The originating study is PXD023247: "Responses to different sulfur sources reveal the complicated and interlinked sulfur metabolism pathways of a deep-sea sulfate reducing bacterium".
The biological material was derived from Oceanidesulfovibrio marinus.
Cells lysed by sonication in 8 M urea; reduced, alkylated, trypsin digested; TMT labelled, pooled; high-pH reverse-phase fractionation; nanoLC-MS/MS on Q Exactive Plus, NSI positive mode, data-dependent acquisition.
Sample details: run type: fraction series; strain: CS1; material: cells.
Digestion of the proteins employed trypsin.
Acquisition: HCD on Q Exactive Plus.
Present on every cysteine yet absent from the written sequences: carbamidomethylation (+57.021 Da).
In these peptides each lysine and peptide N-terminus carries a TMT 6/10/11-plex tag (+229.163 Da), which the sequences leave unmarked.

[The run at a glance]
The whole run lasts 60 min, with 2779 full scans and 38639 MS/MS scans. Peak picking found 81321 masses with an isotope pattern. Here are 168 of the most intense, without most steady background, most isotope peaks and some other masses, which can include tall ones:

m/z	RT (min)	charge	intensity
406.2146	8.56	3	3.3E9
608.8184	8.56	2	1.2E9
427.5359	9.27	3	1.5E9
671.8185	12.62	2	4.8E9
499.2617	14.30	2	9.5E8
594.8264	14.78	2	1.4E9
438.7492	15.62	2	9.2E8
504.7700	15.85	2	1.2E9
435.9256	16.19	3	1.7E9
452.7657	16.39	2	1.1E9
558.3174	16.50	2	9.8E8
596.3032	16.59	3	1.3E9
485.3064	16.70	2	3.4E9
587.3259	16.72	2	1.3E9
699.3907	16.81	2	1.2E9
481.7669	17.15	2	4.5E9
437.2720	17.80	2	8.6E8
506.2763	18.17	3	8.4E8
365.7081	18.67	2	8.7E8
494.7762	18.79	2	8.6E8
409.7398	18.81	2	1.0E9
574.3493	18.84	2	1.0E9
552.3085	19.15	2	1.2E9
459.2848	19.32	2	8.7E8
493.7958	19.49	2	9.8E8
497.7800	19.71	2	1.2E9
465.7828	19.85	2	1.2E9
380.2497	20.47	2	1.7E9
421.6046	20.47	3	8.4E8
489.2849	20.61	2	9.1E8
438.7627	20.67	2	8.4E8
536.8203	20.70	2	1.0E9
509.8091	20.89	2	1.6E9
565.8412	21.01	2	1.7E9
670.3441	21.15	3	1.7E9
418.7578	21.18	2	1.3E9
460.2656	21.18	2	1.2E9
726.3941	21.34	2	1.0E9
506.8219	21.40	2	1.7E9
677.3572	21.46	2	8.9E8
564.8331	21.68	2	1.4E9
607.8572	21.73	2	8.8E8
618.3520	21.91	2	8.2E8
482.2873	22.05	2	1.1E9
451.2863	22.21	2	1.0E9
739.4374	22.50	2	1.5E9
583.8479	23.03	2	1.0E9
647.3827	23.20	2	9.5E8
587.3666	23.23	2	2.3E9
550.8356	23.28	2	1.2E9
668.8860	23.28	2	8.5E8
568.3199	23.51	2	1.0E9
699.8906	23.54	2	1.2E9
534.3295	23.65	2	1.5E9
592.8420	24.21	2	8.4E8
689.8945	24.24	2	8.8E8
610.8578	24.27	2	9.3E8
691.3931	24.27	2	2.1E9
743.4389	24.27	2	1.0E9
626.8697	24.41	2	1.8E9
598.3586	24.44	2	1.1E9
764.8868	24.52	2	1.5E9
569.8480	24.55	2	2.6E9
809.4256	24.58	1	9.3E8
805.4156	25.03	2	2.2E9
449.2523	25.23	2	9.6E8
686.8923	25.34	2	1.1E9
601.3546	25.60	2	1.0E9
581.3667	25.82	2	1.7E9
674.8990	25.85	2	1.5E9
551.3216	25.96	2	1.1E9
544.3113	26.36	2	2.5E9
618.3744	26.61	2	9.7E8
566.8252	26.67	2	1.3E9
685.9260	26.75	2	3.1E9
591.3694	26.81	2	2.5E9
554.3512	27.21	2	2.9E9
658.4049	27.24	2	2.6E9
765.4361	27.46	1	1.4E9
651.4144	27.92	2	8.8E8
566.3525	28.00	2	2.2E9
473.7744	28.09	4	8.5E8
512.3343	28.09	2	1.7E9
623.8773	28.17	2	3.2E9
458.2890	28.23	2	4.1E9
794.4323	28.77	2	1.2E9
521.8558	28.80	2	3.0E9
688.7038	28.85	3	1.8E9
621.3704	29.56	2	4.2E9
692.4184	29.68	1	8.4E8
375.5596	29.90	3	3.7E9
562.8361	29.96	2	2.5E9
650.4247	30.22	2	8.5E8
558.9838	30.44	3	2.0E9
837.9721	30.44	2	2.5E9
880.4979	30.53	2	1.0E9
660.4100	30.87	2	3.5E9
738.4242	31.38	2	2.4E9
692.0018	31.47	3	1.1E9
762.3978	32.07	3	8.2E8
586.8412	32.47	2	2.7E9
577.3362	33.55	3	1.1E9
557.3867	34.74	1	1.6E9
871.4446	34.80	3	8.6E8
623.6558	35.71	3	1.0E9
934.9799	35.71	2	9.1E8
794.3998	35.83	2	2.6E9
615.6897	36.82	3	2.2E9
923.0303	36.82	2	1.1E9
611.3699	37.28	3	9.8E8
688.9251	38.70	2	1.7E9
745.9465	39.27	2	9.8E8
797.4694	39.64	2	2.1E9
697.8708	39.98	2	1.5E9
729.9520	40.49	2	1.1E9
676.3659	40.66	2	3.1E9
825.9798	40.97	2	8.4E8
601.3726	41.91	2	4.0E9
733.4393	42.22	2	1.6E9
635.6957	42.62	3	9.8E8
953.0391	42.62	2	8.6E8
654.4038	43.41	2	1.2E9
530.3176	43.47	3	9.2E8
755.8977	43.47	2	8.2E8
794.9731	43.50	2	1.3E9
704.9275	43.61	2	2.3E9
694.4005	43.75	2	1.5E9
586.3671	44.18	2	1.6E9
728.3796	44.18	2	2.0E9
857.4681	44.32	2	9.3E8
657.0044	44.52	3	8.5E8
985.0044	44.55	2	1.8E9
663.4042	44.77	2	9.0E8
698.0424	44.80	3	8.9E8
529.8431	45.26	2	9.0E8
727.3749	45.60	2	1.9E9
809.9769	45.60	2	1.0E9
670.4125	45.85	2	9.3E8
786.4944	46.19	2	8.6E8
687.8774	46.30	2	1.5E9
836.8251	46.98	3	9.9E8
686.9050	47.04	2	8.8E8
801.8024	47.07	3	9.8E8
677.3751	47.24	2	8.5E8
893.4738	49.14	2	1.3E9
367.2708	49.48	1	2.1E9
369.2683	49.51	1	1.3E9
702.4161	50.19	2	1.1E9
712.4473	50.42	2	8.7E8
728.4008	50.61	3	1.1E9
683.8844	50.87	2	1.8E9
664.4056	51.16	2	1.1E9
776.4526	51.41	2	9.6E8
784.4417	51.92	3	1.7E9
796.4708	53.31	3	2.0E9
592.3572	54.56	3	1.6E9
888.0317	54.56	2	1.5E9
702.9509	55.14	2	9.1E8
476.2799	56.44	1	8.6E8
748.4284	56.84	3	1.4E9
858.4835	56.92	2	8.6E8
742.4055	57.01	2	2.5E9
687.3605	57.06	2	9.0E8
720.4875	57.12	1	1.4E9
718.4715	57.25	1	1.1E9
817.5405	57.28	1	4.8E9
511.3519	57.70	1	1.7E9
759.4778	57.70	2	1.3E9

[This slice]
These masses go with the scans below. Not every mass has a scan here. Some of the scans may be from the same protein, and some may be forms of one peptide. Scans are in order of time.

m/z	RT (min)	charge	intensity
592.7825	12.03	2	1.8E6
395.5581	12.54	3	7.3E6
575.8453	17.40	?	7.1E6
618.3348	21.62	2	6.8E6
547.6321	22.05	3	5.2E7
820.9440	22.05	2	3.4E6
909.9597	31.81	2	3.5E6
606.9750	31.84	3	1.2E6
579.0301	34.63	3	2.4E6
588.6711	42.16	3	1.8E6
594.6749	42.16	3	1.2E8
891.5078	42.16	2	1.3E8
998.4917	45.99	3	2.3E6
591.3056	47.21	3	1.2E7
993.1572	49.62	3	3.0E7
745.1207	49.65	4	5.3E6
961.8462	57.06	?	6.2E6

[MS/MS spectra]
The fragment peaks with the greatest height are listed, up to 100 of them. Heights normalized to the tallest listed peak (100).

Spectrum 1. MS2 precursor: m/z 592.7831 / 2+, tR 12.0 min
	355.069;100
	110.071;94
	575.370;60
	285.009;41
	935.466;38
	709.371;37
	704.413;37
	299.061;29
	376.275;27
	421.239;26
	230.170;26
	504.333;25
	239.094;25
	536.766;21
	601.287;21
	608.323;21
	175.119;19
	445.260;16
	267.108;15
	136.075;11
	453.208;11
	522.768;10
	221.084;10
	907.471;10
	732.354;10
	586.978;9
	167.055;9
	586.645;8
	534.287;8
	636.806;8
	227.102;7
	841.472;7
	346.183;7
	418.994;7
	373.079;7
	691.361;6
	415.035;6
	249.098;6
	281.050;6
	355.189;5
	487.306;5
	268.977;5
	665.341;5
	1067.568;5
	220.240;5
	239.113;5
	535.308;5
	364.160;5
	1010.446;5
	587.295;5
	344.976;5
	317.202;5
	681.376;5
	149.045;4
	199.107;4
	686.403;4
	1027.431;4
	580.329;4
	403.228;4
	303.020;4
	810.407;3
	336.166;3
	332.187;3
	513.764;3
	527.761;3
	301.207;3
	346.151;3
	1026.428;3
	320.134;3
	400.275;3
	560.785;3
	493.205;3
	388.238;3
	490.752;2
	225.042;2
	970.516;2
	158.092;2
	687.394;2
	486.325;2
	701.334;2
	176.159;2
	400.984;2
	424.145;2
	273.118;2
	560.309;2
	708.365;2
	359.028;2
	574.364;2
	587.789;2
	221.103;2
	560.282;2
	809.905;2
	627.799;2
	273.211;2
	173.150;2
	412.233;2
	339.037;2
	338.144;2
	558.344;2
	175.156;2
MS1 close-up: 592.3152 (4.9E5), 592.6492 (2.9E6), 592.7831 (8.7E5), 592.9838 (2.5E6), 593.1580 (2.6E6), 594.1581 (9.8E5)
Possible identities: not identified

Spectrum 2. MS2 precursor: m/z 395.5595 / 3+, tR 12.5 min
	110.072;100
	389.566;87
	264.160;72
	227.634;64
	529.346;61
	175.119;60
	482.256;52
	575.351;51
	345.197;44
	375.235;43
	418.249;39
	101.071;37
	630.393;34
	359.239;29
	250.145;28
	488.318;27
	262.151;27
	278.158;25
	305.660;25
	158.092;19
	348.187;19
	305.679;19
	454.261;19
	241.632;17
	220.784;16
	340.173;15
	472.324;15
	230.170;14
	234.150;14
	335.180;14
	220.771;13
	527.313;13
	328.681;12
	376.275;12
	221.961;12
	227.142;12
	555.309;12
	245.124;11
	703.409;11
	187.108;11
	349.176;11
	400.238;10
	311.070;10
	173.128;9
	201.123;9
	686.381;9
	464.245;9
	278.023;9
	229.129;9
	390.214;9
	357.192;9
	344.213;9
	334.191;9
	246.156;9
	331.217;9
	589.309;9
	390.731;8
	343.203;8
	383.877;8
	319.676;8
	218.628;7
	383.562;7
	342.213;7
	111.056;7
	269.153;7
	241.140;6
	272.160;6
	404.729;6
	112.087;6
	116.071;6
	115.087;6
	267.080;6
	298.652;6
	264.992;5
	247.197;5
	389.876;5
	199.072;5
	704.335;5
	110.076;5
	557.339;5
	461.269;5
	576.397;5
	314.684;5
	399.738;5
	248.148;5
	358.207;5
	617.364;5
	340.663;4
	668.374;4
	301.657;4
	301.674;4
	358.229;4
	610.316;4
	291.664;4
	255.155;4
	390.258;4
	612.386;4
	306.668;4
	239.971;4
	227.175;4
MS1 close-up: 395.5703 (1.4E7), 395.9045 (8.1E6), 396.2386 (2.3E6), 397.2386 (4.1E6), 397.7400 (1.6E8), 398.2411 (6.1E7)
Possible identities: {"DHQSLLSR": 0.99}
From: Insulinase family protein (E8L03_07705, A0ABX6NDZ7)
Fragment assignments: [(175.119, "y1"), (262.151, "y2"), (375.235, "y3"), (488.318, "y4"), (575.351, "y5"), (703.409, "y6"), (345.197, "b1"), (482.256, "b2"), (241.632, "b2^2"), (610.316, "b3"), (305.660, "b3^2"), (349.176, "b4^2"), (158.092, "y1-17"), (245.124, "y2-17"), (358.207, "y3-17"), (557.339, "y5-18"), (686.381, "y6-17"), (343.203, "y6-18^2"), (464.245, "b2-18"), (340.173, "b4-18^2"), (340.663, "b4-17^2"), (454.261, "a2"), (101.071, "imm Q"), (110.072, "imm H"), (112.087, "imm R-17"), (230.170, "cleaved tag")]
Probable co-eluting peptide: TSHTGILAR/3 at m/z 395.57, with y2 246.156, y3 359.239, b2 418.249, y4 472.324, y5 529.346, b3 555.309, y6 630.393

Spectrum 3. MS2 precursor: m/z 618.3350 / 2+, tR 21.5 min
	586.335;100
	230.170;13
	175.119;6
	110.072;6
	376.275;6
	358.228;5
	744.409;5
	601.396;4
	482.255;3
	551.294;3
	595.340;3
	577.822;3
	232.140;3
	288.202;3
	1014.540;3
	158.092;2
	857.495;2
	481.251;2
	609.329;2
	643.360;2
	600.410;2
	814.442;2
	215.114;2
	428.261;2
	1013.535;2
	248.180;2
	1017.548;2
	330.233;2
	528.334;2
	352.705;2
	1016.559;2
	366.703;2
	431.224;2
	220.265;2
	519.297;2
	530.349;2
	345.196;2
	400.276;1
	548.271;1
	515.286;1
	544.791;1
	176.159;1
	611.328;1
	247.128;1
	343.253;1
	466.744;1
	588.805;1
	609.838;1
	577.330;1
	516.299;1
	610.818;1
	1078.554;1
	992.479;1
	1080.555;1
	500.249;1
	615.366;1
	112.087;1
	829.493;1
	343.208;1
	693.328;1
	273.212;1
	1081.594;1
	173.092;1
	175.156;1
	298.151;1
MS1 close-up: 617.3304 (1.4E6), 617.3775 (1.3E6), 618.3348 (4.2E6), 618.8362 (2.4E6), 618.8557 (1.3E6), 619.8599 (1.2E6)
Possible identities: {"QGLSELM(ox)GR": 0.90}
From: Insulinase family protein (E8L03_07705, A0ABX6NDZ7)
Fragment assignments: [(175.119, "y1"), (232.140, "y2"), (358.228, "b1"), (528.334, "b3"), (615.366, "b4"), (744.409, "b5"), (857.495, "b6"), (158.092, "y1-17"), (215.114, "y2-17"), (428.261, "y4-64"), (814.442, "y8-64"), (330.233, "a1"), (829.493, "a6"), (586.335, "p-64^2"), (609.329, "p-18^2"), (112.087, "imm R-17"), (230.170, "cleaved tag")]

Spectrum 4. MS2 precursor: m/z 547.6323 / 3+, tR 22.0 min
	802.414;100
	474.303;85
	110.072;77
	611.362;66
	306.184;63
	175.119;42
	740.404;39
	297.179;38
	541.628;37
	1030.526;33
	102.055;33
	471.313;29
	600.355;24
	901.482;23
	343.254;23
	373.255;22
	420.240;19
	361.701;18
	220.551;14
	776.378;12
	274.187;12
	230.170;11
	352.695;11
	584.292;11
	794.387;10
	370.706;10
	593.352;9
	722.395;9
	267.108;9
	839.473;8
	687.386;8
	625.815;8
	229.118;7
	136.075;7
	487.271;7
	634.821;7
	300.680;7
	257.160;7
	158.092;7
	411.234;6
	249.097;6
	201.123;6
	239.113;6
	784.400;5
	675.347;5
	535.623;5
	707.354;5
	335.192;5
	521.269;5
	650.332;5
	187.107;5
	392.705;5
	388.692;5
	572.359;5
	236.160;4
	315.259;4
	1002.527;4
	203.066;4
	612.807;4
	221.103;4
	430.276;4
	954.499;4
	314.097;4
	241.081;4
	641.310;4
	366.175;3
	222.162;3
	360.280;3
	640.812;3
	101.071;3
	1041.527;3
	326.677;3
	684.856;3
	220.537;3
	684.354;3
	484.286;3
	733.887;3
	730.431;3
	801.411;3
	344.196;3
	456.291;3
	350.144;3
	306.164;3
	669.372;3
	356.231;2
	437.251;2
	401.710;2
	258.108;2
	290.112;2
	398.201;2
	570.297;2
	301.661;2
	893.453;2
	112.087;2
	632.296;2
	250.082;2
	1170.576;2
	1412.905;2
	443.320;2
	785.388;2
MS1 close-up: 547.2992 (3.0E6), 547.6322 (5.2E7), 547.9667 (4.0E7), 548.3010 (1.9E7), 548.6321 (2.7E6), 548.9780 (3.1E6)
Possible identities: {"IQESDVEHTVVR": 0.99}
From: Insulinase family protein (E8L03_07705, A0ABX6NDZ7)
Fragment assignments: [(175.119, "y1"), (274.187, "y2"), (373.255, "y3"), (474.303, "y4"), (611.362, "y5"), (306.184, "y5^2"), (740.404, "y6"), (370.706, "y6^2"), (839.473, "y7"), (420.240, "y7^2"), (954.499, "y8"), (1041.527, "y9"), (521.269, "y9^2"), (1170.576, "y10"), (343.254, "b1"), (471.313, "b2"), (600.355, "b3"), (687.386, "b4"), (802.414, "b5"), (901.482, "b6"), (1030.526, "b7"), (584.292, "b8^2"), (634.821, "b9^2"), (684.354, "b10^2"), (733.887, "b11^2"), (158.092, "y1-17"), (257.160, "y2-17"), (356.231, "y3-17"), (456.291, "y4-18"), (593.352, "y5-18"), (297.179, "y5-18^2"), (722.395, "y6-18"), (361.701, "y6-18^2"), (411.234, "y7-18^2"), (640.812, "y11-18^2"), (641.310, "y11-17^2"), (669.372, "b4-18"), (784.400, "b5-18"), (785.388, "b5-17"), (625.815, "b9-18^2"), (675.347, "b10-18^2"), (315.259, "a1"), (443.320, "a2"), (572.359, "a3"), (1002.527, "a7"), (541.628, "p-18^3"), (201.123, "internal-TV"), (203.066, "internal-SD"), (221.103, "internal-HT-18"), (229.118, "internal-VE"), (239.113, "internal-HT"), (249.097, "internal-EH-18"), (258.108, "internal-QE"), (267.108, "internal-EH"), (366.175, "internal-VEH"), (437.251, "internal-HTVV"), (101.071, "imm Q"), (102.055, "imm E"), (110.072, "imm H"), (112.087, "imm R-17"), (230.170, "cleaved tag"), (684.856, "b10^2 isotope")]

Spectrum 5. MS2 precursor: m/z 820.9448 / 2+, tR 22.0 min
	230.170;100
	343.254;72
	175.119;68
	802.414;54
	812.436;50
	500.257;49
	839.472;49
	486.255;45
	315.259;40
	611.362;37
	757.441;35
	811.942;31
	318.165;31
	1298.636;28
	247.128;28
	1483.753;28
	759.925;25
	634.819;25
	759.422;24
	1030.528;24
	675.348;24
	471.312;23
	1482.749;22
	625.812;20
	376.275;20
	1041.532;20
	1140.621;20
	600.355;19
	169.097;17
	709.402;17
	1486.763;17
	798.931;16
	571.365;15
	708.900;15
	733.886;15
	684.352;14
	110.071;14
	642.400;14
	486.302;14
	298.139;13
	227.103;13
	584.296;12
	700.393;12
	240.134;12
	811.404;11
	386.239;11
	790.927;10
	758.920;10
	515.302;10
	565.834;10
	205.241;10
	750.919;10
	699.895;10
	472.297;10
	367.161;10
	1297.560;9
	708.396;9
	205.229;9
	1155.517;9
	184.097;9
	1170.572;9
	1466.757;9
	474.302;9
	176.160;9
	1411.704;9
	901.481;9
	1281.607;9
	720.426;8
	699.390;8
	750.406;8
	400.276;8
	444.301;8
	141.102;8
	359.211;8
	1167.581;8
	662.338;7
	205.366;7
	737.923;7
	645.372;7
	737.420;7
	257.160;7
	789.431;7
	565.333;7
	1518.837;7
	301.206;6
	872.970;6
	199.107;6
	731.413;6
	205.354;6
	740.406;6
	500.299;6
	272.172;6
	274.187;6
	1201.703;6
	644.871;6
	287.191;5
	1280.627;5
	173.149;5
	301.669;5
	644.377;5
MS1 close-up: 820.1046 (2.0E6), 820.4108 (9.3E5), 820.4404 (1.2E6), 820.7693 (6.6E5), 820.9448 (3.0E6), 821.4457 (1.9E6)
The same neutral mass as scan 4, at another charge and at about the same time. Recurring here: scan 4's y1, y2, y4, y5, y6, y7, y9 and y10.
Possible identities: {"IQESDVEHTVVR": 0.99}
From: Insulinase family protein (E8L03_07705, A0ABX6NDZ7)
Fragment assignments: [(175.119, "y1"), (274.187, "y2"), (474.302, "y4"), (611.362, "y5"), (740.406, "y6"), (839.472, "y7"), (1041.532, "y9"), (1170.572, "y10"), (1298.636, "y11"), (343.254, "b1"), (471.312, "b2"), (600.355, "b3"), (802.414, "b5"), (901.481, "b6"), (1030.528, "b7"), (1167.581, "b8"), (584.296, "b8^2"), (634.819, "b9^2"), (684.352, "b10^2"), (1466.757, "b11"), (733.886, "b11^2"), (257.160, "y2-17"), (1280.627, "y11-18"), (1281.607, "y11-17"), (625.812, "b9-18^2"), (675.348, "b10-18^2"), (315.259, "a1"), (811.942, "p-18^2"), (812.436, "p-17^2"), (110.071, "imm H"), (230.170, "cleaved tag")]

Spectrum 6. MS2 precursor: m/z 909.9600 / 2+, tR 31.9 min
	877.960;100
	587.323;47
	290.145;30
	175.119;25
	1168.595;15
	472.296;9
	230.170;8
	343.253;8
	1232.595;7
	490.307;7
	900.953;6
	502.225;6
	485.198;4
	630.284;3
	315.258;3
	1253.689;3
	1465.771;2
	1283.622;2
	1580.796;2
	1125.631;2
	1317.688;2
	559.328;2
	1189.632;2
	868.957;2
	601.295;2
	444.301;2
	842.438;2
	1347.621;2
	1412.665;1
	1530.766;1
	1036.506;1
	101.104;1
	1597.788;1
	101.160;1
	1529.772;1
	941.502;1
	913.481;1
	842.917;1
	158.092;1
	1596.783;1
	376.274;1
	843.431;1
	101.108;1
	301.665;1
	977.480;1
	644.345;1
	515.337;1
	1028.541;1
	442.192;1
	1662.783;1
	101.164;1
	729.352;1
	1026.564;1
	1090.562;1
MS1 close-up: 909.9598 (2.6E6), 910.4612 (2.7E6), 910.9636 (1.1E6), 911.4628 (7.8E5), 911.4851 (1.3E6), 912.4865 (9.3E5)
Possible identities: {"LEN(deam)GM(ox)SVLVQPDDR": 0.99}
From: Insulinase family protein (E8L03_07705, A0ABX6NDZ7)
Fragment assignments: [(175.119, "y1"), (290.145, "y2"), (502.225, "y4"), (630.284, "y5"), (729.352, "y6"), (842.438, "y7"), (941.502, "y8"), (1028.541, "y9"), (1232.595, "y11"), (1347.621, "y12"), (343.253, "b1"), (472.296, "b2"), (587.323, "b3"), (644.345, "b4"), (977.480, "b7"), (1090.562, "b8"), (1189.632, "b9"), (1317.688, "b10"), (1529.772, "b12"), (158.092, "y1-17"), (485.198, "y4-17"), (1168.595, "y11-64"), (1283.622, "y12-64"), (1412.665, "y13-64"), (913.481, "b7-64"), (1026.564, "b8-64"), (1125.631, "b9-64"), (1253.689, "b10-64"), (1465.771, "b12-64"), (1580.796, "b13-64"), (315.258, "a1"), (444.301, "a2"), (559.328, "a3"), (877.960, "p-64^2"), (900.953, "p-18^2"), (230.170, "cleaved tag"), (1530.766, "b12 isotope")]

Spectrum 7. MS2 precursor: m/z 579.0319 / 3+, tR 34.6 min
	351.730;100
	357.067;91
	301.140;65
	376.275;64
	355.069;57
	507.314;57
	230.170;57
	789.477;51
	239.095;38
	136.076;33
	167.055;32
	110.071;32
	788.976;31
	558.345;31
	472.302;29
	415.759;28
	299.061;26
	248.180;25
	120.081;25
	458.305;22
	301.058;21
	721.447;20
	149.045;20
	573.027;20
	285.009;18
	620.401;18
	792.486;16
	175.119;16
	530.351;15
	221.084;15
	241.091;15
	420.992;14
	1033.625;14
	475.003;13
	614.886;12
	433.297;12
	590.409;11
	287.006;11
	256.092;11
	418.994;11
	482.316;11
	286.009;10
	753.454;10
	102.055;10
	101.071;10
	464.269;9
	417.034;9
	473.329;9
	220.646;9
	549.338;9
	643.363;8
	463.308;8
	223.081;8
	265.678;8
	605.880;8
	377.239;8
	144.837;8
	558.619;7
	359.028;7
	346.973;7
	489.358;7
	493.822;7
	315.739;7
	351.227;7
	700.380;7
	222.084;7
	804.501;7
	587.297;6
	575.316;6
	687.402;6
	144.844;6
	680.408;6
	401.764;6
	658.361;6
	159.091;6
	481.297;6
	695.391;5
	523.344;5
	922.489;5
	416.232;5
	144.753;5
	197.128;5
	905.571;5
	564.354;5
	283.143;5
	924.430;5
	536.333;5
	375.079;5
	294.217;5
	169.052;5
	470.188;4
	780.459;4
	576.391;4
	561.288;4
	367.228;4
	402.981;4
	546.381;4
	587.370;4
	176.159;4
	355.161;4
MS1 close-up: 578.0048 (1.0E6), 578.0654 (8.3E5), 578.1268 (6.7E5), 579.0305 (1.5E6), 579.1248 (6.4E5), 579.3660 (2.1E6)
Possible identities: {"KN(deam)QLATIMK": 0.99}
From: Insulinase family protein (E8L03_07705, A0ABX6NDZ7)
Fragment assignments: [(376.275, "y1"), (507.314, "y2"), (620.401, "y3"), (721.447, "y4"), (792.486, "y5"), (905.571, "y6"), (1033.625, "y7"), (294.217, "b1^2"), (351.730, "b2^2"), (415.759, "b3^2"), (472.302, "b4^2"), (558.345, "b6^2"), (614.886, "b7^2"), (680.408, "b8^2"), (549.338, "b6-18^2"), (605.880, "b7-18^2"), (573.027, "p-18^3"), (101.071, "imm Q"), (230.170, "cleaved tag")]

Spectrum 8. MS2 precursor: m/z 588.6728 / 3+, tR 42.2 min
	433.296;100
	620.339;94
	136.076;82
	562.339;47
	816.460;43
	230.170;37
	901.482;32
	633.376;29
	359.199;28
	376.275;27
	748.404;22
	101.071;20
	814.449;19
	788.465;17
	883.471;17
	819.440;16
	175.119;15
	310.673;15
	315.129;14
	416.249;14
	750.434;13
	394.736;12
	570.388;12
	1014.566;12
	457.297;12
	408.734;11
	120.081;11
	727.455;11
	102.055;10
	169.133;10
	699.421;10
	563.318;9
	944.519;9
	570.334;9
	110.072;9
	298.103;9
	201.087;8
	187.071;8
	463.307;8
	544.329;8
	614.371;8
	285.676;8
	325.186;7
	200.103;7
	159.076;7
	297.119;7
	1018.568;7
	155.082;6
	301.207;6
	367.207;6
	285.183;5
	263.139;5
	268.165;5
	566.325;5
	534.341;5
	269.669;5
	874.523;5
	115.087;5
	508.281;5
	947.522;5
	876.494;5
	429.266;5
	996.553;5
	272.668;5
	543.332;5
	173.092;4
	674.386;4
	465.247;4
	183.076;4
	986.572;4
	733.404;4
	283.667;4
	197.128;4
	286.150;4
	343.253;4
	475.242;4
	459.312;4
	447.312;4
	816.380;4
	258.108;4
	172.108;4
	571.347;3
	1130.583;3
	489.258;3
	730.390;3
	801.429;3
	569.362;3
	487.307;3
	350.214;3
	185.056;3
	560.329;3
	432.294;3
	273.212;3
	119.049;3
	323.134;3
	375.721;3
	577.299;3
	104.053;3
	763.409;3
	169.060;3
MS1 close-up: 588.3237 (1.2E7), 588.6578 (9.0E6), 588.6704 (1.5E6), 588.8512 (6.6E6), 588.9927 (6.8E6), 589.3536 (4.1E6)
Possible identities: {"LNLEDSLYQT(-h2o)K": 0.90}
From: Insulinase family protein (E8L03_07705, A0ABX6NDZ7)
Fragment assignments: [(376.275, "y1"), (459.312, "y2"), (750.434, "y4"), (375.721, "y4^2"), (343.253, "b1"), (457.297, "b2"), (699.421, "b4"), (814.449, "b5"), (901.482, "b6"), (1014.566, "b7"), (569.362, "y3-18"), (285.183, "y3-18^2"), (285.676, "y3-17^2"), (733.404, "y4-17"), (367.207, "y4-17^2"), (883.471, "b6-18"), (996.553, "b7-18"), (986.572, "a7"), (101.071, "imm Q"), (102.055, "imm E"), (136.076, "imm Y"), (230.170, "cleaved tag")]

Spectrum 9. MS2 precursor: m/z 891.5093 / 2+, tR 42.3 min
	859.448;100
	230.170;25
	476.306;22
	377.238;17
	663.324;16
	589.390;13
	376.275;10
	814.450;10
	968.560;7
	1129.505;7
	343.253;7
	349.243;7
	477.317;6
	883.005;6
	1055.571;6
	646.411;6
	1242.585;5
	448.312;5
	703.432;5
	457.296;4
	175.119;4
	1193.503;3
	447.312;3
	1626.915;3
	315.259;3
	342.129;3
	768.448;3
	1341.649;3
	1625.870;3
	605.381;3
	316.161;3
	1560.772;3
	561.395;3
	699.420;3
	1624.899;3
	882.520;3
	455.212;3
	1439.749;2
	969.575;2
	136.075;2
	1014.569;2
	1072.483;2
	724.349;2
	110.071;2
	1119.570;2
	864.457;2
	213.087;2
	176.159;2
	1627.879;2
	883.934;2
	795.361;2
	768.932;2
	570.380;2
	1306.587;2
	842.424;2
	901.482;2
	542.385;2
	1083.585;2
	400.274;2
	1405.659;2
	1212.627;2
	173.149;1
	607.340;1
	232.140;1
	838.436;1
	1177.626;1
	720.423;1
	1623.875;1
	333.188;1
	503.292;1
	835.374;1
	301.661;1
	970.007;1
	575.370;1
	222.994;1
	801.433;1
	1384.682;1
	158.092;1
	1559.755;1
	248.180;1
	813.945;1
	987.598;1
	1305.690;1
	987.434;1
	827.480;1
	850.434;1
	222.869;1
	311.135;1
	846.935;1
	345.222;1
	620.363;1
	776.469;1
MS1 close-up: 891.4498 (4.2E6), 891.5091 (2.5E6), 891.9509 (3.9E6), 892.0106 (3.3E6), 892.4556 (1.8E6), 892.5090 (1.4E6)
Relative to scan 8, this peptide measures about 18.01 Da heavier. Recurring here: that scan's b1, b2, b4, b5, b6, b7 and y1. Moved by the same mass: that scan's y2 to 477.317, y4 to 768.448.
Possible identities: {"LNLEDSLYQTK": 0.99}
From: Insulinase family protein (E8L03_07705, A0ABX6NDZ7)
Fragment assignments: [(376.275, "y1"), (477.317, "y2"), (605.381, "y3"), (768.448, "y4"), (968.560, "y6"), (1083.585, "y7"), (1212.627, "y8"), (1439.749, "y10"), (343.253, "b1"), (457.296, "b2"), (570.380, "b3"), (699.420, "b4"), (814.450, "b5"), (901.482, "b6"), (1014.569, "b7"), (1177.626, "b8"), (1305.690, "b9"), (315.259, "a1"), (542.385, "a3"), (136.075, "imm Y"), (230.170, "cleaved tag")]
Probable co-eluting peptide: FVIGGPM(ox)GDCGLTGR/2 at m/z 891.45, with y1 175.119, y2 232.140, y3 333.188, b2 476.306, y5 503.292, b3 589.390, b4 646.411, y6 663.324, b5 703.432, y8 835.374, b9 1119.570, y12 1193.503, y13 1306.587, y14 1405.659

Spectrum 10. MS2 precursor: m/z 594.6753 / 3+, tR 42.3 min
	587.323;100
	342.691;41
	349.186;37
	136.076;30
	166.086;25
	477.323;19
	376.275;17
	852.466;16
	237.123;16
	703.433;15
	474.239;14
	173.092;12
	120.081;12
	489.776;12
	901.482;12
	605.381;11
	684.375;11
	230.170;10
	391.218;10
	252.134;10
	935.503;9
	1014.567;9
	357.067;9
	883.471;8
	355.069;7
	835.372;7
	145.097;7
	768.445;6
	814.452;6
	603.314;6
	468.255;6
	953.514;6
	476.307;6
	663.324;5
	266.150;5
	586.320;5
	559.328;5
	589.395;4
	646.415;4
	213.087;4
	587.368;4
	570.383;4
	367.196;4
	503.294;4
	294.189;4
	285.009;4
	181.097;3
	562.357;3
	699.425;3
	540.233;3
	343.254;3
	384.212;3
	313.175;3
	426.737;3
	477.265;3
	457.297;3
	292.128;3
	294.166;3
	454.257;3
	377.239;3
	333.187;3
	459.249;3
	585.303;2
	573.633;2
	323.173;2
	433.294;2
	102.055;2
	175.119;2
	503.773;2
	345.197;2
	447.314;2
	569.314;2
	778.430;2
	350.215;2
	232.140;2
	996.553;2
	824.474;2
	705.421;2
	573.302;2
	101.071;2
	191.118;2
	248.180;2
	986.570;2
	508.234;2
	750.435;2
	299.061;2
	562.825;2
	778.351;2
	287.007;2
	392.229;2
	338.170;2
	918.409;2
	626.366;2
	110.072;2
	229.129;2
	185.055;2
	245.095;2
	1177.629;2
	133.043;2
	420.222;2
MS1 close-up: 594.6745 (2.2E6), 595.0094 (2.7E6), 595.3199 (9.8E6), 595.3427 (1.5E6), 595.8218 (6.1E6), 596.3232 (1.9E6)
The same neutral mass as scan 9, at another charge and at about the same time. Shared peaks include that scan's b5, b6, b7, b8, y1, y2, y3 and y4.
Possible identities: {"LNLEDSLYQTK": 0.99}
From: Insulinase family protein (E8L03_07705, A0ABX6NDZ7)
Fragment assignments: [(376.275, "y1"), (477.323, "y2"), (605.381, "y3"), (768.445, "y4"), (343.254, "b1"), (457.297, "b2"), (570.383, "b3"), (699.425, "b4"), (814.452, "b5"), (901.482, "b6"), (1014.567, "b7"), (1177.629, "b8"), (587.368, "y3-18"), (294.189, "y3-18^2"), (750.435, "y4-18"), (883.471, "b6-18"), (996.553, "b7-18"), (986.570, "a7"), (101.071, "imm Q"), (102.055, "imm E"), (136.076, "imm Y"), (230.170, "cleaved tag")]
Probable co-eluting peptide: FVIGGPM(ox)GDCGLTGR/3 at m/z 594.64, with y1 175.119, y2 232.140, y3 333.187, b2 476.307, y5 503.294, b3 589.395, b4 646.415, y6 663.324, b5 703.433, y7 778.351, y8 835.372

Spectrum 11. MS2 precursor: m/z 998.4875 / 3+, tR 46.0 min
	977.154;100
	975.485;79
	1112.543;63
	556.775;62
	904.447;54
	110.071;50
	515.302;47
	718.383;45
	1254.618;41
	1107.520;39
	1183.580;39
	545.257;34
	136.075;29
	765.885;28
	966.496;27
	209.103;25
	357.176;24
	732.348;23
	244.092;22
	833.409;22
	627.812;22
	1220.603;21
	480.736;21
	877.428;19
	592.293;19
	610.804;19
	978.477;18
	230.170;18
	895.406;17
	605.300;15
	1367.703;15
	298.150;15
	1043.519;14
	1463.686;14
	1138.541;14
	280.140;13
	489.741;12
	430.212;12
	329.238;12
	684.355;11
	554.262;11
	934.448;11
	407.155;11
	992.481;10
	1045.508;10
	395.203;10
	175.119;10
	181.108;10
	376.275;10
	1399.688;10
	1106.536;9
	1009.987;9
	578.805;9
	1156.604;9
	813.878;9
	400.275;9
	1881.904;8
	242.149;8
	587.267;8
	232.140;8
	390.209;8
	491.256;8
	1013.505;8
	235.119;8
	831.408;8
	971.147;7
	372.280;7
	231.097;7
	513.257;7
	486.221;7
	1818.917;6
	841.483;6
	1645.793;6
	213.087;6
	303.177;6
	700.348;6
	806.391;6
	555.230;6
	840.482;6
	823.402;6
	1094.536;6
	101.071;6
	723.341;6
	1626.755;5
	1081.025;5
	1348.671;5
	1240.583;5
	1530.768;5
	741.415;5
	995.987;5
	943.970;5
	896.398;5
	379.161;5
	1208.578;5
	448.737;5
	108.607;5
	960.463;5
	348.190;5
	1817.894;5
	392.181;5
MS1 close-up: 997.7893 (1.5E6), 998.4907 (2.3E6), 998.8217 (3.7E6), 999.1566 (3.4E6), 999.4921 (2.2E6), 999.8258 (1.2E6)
Possible identities: {"GIDGM(ox)SATEIQDYLAAHAADLNTSAGR": 0.99}
From: Insulinase family protein (E8L03_07705, A0ABX6NDZ7)
Fragment assignments: [(175.119, "y1"), (232.140, "y2"), (303.177, "y3"), (390.209, "y4"), (491.256, "y5"), (605.300, "y6"), (718.383, "y7"), (833.409, "y8"), (904.447, "y9"), (975.485, "y10"), (1112.543, "y11"), (556.775, "y11^2"), (1183.580, "y12"), (592.293, "y12^2"), (1254.618, "y13"), (627.812, "y13^2"), (1367.703, "y14"), (684.355, "y14^2"), (1530.768, "y15"), (765.885, "y15^2"), (1645.793, "y16"), (823.402, "y16^2"), (943.970, "y18^2"), (1094.536, "y21^2"), (400.275, "b2"), (515.302, "b3"), (806.391, "b6"), (877.428, "b7"), (978.477, "b8"), (1107.520, "b9"), (1220.603, "b10"), (1348.671, "b11"), (1463.686, "b12"), (1626.755, "b13"), (1881.904, "b16"), (1009.987, "b17^2"), (1045.508, "b18^2"), (1081.025, "b19^2"), (1138.541, "b20^2"), (960.463, "b8-18"), (1043.519, "b9-64"), (1156.604, "b10-64"), (1399.688, "b12-64"), (372.280, "a2"), (977.154, "p-64^3"), (992.481, "p-18^3"), (181.108, "internal-AH-28"), (209.103, "internal-AH"), (213.087, "internal-TE-18"), (231.097, "internal-TE"), (242.149, "internal-IQ"), (244.092, "internal-QD"), (280.140, "internal-AAH"), (348.190, "internal-YLA"), (357.176, "internal-IQD"), (392.181, "internal-DYL"), (407.155, "internal-QDY"), (486.221, "internal-EIQD"), (101.071, "imm Q"), (110.071, "imm H"), (136.075, "imm Y"), (230.170, "cleaved tag")]

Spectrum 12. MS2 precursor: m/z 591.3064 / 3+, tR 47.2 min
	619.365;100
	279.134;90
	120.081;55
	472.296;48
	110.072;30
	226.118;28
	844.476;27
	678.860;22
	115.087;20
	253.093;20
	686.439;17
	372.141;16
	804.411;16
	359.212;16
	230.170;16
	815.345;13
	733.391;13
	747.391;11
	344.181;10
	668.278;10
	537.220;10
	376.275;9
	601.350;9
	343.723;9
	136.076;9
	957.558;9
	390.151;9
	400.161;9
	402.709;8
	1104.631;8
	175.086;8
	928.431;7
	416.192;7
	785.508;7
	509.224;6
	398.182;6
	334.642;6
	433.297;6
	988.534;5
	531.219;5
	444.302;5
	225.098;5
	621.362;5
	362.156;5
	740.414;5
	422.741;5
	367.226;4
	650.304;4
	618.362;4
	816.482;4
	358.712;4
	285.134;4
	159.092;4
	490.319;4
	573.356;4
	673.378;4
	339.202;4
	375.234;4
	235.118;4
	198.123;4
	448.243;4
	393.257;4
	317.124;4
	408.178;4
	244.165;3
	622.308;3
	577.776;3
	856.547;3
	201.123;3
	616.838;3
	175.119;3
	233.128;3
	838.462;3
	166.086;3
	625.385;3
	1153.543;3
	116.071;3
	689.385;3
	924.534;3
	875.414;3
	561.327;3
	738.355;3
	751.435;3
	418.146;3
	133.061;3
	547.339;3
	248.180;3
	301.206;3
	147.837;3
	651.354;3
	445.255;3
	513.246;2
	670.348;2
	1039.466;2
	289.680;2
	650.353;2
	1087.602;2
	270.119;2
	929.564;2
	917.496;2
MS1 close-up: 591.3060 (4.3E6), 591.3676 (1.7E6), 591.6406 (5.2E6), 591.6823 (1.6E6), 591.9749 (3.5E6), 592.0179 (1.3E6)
Possible identities: {"ELFPQLFHDHPY": 0.99}
From: Insulinase family protein (E8L03_07705, A0ABX6NDZ7)
Fragment assignments: [(279.134, "y2"), (416.192, "y3"), (531.219, "y4"), (668.278, "y5"), (334.642, "y5^2"), (815.345, "y6"), (408.178, "y6^2"), (928.431, "y7"), (1153.543, "y9"), (359.212, "b1"), (472.296, "b2"), (619.365, "b3"), (844.476, "b5"), (957.558, "b6"), (1104.631, "b7"), (678.860, "b9^2"), (747.391, "b10^2"), (398.182, "y3-18"), (1039.466, "y8-17"), (601.350, "b3-18"), (1087.602, "b7-17"), (670.348, "b9-17^2"), (444.302, "a2"), (816.482, "a5"), (929.564, "a6"), (198.123, "internal-PQ-28"), (225.098, "internal-HD-28"), (226.118, "internal-PQ"), (235.118, "internal-HP"), (253.093, "internal-HD"), (285.134, "internal-FH"), (339.202, "internal-PQL"), (390.151, "internal-HDH"), (400.161, "internal-FHD"), (513.246, "internal-LFHD"), (537.220, "internal-FHDH"), (738.355, "internal-PQLFHD"), (110.072, "imm H"), (120.081, "imm F"), (136.076, "imm Y"), (230.170, "cleaved tag")]

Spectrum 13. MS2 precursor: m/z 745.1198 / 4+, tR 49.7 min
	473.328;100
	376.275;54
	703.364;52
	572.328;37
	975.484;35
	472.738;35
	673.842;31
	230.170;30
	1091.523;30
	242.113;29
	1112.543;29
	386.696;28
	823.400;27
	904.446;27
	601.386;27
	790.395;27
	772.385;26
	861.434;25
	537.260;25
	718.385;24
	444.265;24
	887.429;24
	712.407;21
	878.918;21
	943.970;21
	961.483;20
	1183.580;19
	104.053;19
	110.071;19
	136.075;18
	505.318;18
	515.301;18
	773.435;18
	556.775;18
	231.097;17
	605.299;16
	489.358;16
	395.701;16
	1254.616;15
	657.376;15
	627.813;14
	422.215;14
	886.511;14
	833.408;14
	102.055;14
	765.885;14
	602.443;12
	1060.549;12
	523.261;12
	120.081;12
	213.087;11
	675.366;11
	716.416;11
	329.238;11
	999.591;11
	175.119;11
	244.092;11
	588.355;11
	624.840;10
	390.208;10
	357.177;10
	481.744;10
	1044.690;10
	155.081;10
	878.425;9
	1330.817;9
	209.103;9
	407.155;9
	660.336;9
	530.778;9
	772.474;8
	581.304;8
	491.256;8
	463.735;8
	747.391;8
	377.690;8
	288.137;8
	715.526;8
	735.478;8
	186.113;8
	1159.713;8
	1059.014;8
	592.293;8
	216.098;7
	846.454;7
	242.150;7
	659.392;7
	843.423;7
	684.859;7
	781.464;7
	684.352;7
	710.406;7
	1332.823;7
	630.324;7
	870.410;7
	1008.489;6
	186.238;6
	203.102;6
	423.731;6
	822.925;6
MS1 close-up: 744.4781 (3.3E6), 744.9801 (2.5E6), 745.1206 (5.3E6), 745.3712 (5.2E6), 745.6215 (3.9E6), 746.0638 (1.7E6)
Compared with scan 11, this peptide measures about 15.99 Da lighter. Recurring here: scan 11's y12, y12^2, y13, y13^2, y14^2, y15^2, y16^2 and y18^2. Shifted by that mass: that scan's b6 to 790.395, b7 to 861.434, b9 to 1091.523.
Possible identities: {"GIDGMSATEIQDYLAAHAADLNTSAGR": 0.99}
From: Insulinase family protein (E8L03_07705, A0ABX6NDZ7)
Fragment assignments: [(175.119, "y1"), (390.208, "y4"), (491.256, "y5"), (605.299, "y6"), (718.385, "y7"), (833.408, "y8"), (904.446, "y9"), (975.484, "y10"), (1112.543, "y11"), (556.775, "y11^2"), (1183.580, "y12"), (592.293, "y12^2"), (1254.616, "y13"), (627.813, "y13^2"), (684.352, "y14^2"), (765.885, "y15^2"), (823.400, "y16^2"), (887.429, "y17^2"), (943.970, "y18^2"), (1008.489, "y19^2"), (1059.014, "y20^2"), (515.301, "b3"), (572.328, "b4"), (703.364, "b5"), (790.395, "b6"), (861.434, "b7"), (1091.523, "b9"), (878.425, "y17-18^2"), (878.918, "y17-17^2"), (772.385, "b6-18"), (843.423, "b7-18"), (675.366, "a5"), (203.102, "internal-TE-28"), (209.103, "internal-AH"), (213.087, "internal-TE-18"), (216.098, "internal-NT"), (231.097, "internal-TE"), (242.150, "internal-IQ"), (244.092, "internal-QD"), (357.177, "internal-IQD"), (407.155, "internal-QDY"), (102.055, "imm E"), (104.053, "imm M"), (110.071, "imm H"), (136.075, "imm Y"), (230.170, "cleaved tag"), (684.859, "y14^2 isotope")]
Probable co-eluting peptide: VDSEIILLK/2 at m/z 744.48, with y1 376.275, b2 444.265, y2 489.358, y3 602.443, b4 660.336, y4 715.526, b6 886.511, b7 999.591, y7 1044.690, y8 1159.713

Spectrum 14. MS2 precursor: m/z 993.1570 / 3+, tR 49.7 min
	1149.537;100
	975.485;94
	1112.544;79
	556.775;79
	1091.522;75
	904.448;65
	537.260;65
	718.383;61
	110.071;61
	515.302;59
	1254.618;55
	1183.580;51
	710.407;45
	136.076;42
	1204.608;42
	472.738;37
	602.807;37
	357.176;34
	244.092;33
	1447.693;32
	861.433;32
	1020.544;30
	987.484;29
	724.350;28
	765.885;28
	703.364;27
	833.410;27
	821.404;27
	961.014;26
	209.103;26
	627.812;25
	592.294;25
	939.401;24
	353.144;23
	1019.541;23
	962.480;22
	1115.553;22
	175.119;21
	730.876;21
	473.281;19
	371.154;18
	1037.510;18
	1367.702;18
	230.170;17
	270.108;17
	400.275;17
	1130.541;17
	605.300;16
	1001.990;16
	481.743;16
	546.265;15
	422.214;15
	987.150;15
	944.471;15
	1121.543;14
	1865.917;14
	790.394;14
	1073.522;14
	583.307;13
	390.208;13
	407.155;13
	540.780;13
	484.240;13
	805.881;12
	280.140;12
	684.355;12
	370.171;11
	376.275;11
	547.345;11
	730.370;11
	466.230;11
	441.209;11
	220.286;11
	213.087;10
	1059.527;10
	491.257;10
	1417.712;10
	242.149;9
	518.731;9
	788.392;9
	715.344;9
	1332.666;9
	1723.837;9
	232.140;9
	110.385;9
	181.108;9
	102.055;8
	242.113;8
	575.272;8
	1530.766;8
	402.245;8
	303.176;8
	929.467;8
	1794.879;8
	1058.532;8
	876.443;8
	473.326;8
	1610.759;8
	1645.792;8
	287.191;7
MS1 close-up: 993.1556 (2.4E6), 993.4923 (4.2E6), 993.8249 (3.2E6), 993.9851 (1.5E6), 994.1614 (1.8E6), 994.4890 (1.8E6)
Same neutral mass as scan 13, at another charge and at about the same time. Recurring here: scan 13's y11, y11^2, y12, y12^2, y13, y13^2, y14^2 and y15^2.
Possible identities: {"GIDGMSATEIQDYLAAHAADLNTSAGR": 0.99}
From: Insulinase family protein (E8L03_07705, A0ABX6NDZ7)
Fragment assignments: [(175.119, "y1"), (232.140, "y2"), (303.176, "y3"), (390.208, "y4"), (491.257, "y5"), (605.300, "y6"), (718.383, "y7"), (833.410, "y8"), (904.448, "y9"), (975.485, "y10"), (1112.544, "y11"), (556.775, "y11^2"), (1183.580, "y12"), (592.294, "y12^2"), (1254.618, "y13"), (627.812, "y13^2"), (1367.702, "y14"), (684.355, "y14^2"), (1530.766, "y15"), (765.885, "y15^2"), (1645.792, "y16"), (287.191, "b1"), (400.275, "b2"), (515.302, "b3"), (703.364, "b5"), (790.394, "b6"), (861.433, "b7"), (962.480, "b8"), (1091.522, "b9"), (1204.608, "b10"), (1332.666, "b11"), (1447.693, "b12"), (1610.759, "b13"), (1723.837, "b14"), (1794.879, "b15"), (1865.917, "b16"), (1001.990, "b17^2"), (1037.510, "b18^2"), (1130.541, "b20^2"), (944.471, "b8-18"), (1073.522, "b9-18"), (1121.543, "b20-18^2"), (987.150, "p-18^3"), (987.484, "p-17^3"), (181.108, "internal-AH-28"), (209.103, "internal-AH"), (242.149, "internal-IQ"), (244.092, "internal-QD"), (280.140, "internal-AAH"), (357.176, "internal-IQD"), (407.155, "internal-QDY"), (102.055, "imm E"), (110.071, "imm H"), (136.076, "imm Y"), (230.170, "cleaved tag")]

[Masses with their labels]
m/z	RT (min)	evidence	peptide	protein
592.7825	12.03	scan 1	unknown	-
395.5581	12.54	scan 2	DHQSLLSR	Insulinase family protein (A0ABX6NDZ7)
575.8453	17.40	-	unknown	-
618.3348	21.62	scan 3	QGLSELM(ox)GR	Insulinase family protein (A0ABX6NDZ7)
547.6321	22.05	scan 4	IQESDVEHTVVR	Insulinase family protein (A0ABX6NDZ7)
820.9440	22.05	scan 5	IQESDVEHTVVR	Insulinase family protein (A0ABX6NDZ7)
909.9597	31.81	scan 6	LEN(deam)GM(ox)SVLVQPDDR	Insulinase family protein (A0ABX6NDZ7)
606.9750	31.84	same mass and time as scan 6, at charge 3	LEN(deam)GM(ox)SVLVQPDDR	Insulinase family protein (A0ABX6NDZ7)
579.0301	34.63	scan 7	KN(deam)QLATIMK	Insulinase family protein (A0ABX6NDZ7)
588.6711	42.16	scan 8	LNLEDSLYQT(-h2o)K	Insulinase family protein (A0ABX6NDZ7)
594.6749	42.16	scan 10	LNLEDSLYQTK	Insulinase family protein (A0ABX6NDZ7)
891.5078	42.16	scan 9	LNLEDSLYQTK	Insulinase family protein (A0ABX6NDZ7)
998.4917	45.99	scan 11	GIDGM(ox)SATEIQDYLAAHAADLNTSAGR	Insulinase family protein (A0ABX6NDZ7)
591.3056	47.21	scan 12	ELFPQLFHDHPY	Insulinase family protein (A0ABX6NDZ7)
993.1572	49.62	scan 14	GIDGMSATEIQDYLAAHAADLNTSAGR	Insulinase family protein (A0ABX6NDZ7)
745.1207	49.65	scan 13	GIDGMSATEIQDYLAAHAADLNTSAGR	Insulinase family protein (A0ABX6NDZ7)
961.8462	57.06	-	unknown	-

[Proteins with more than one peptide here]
- Scans 2, 3, 4, 5, 6, 7, 8, 9, 10, 11, 12, 13 and 14: 8 peptides of Insulinase family protein (E8L03_07705, A0ABX6NDZ7). These scans cover residues 28-53, 376-386, 538-546, 551-577, 617-625, 637-648 and 842-849 of its 901 residues.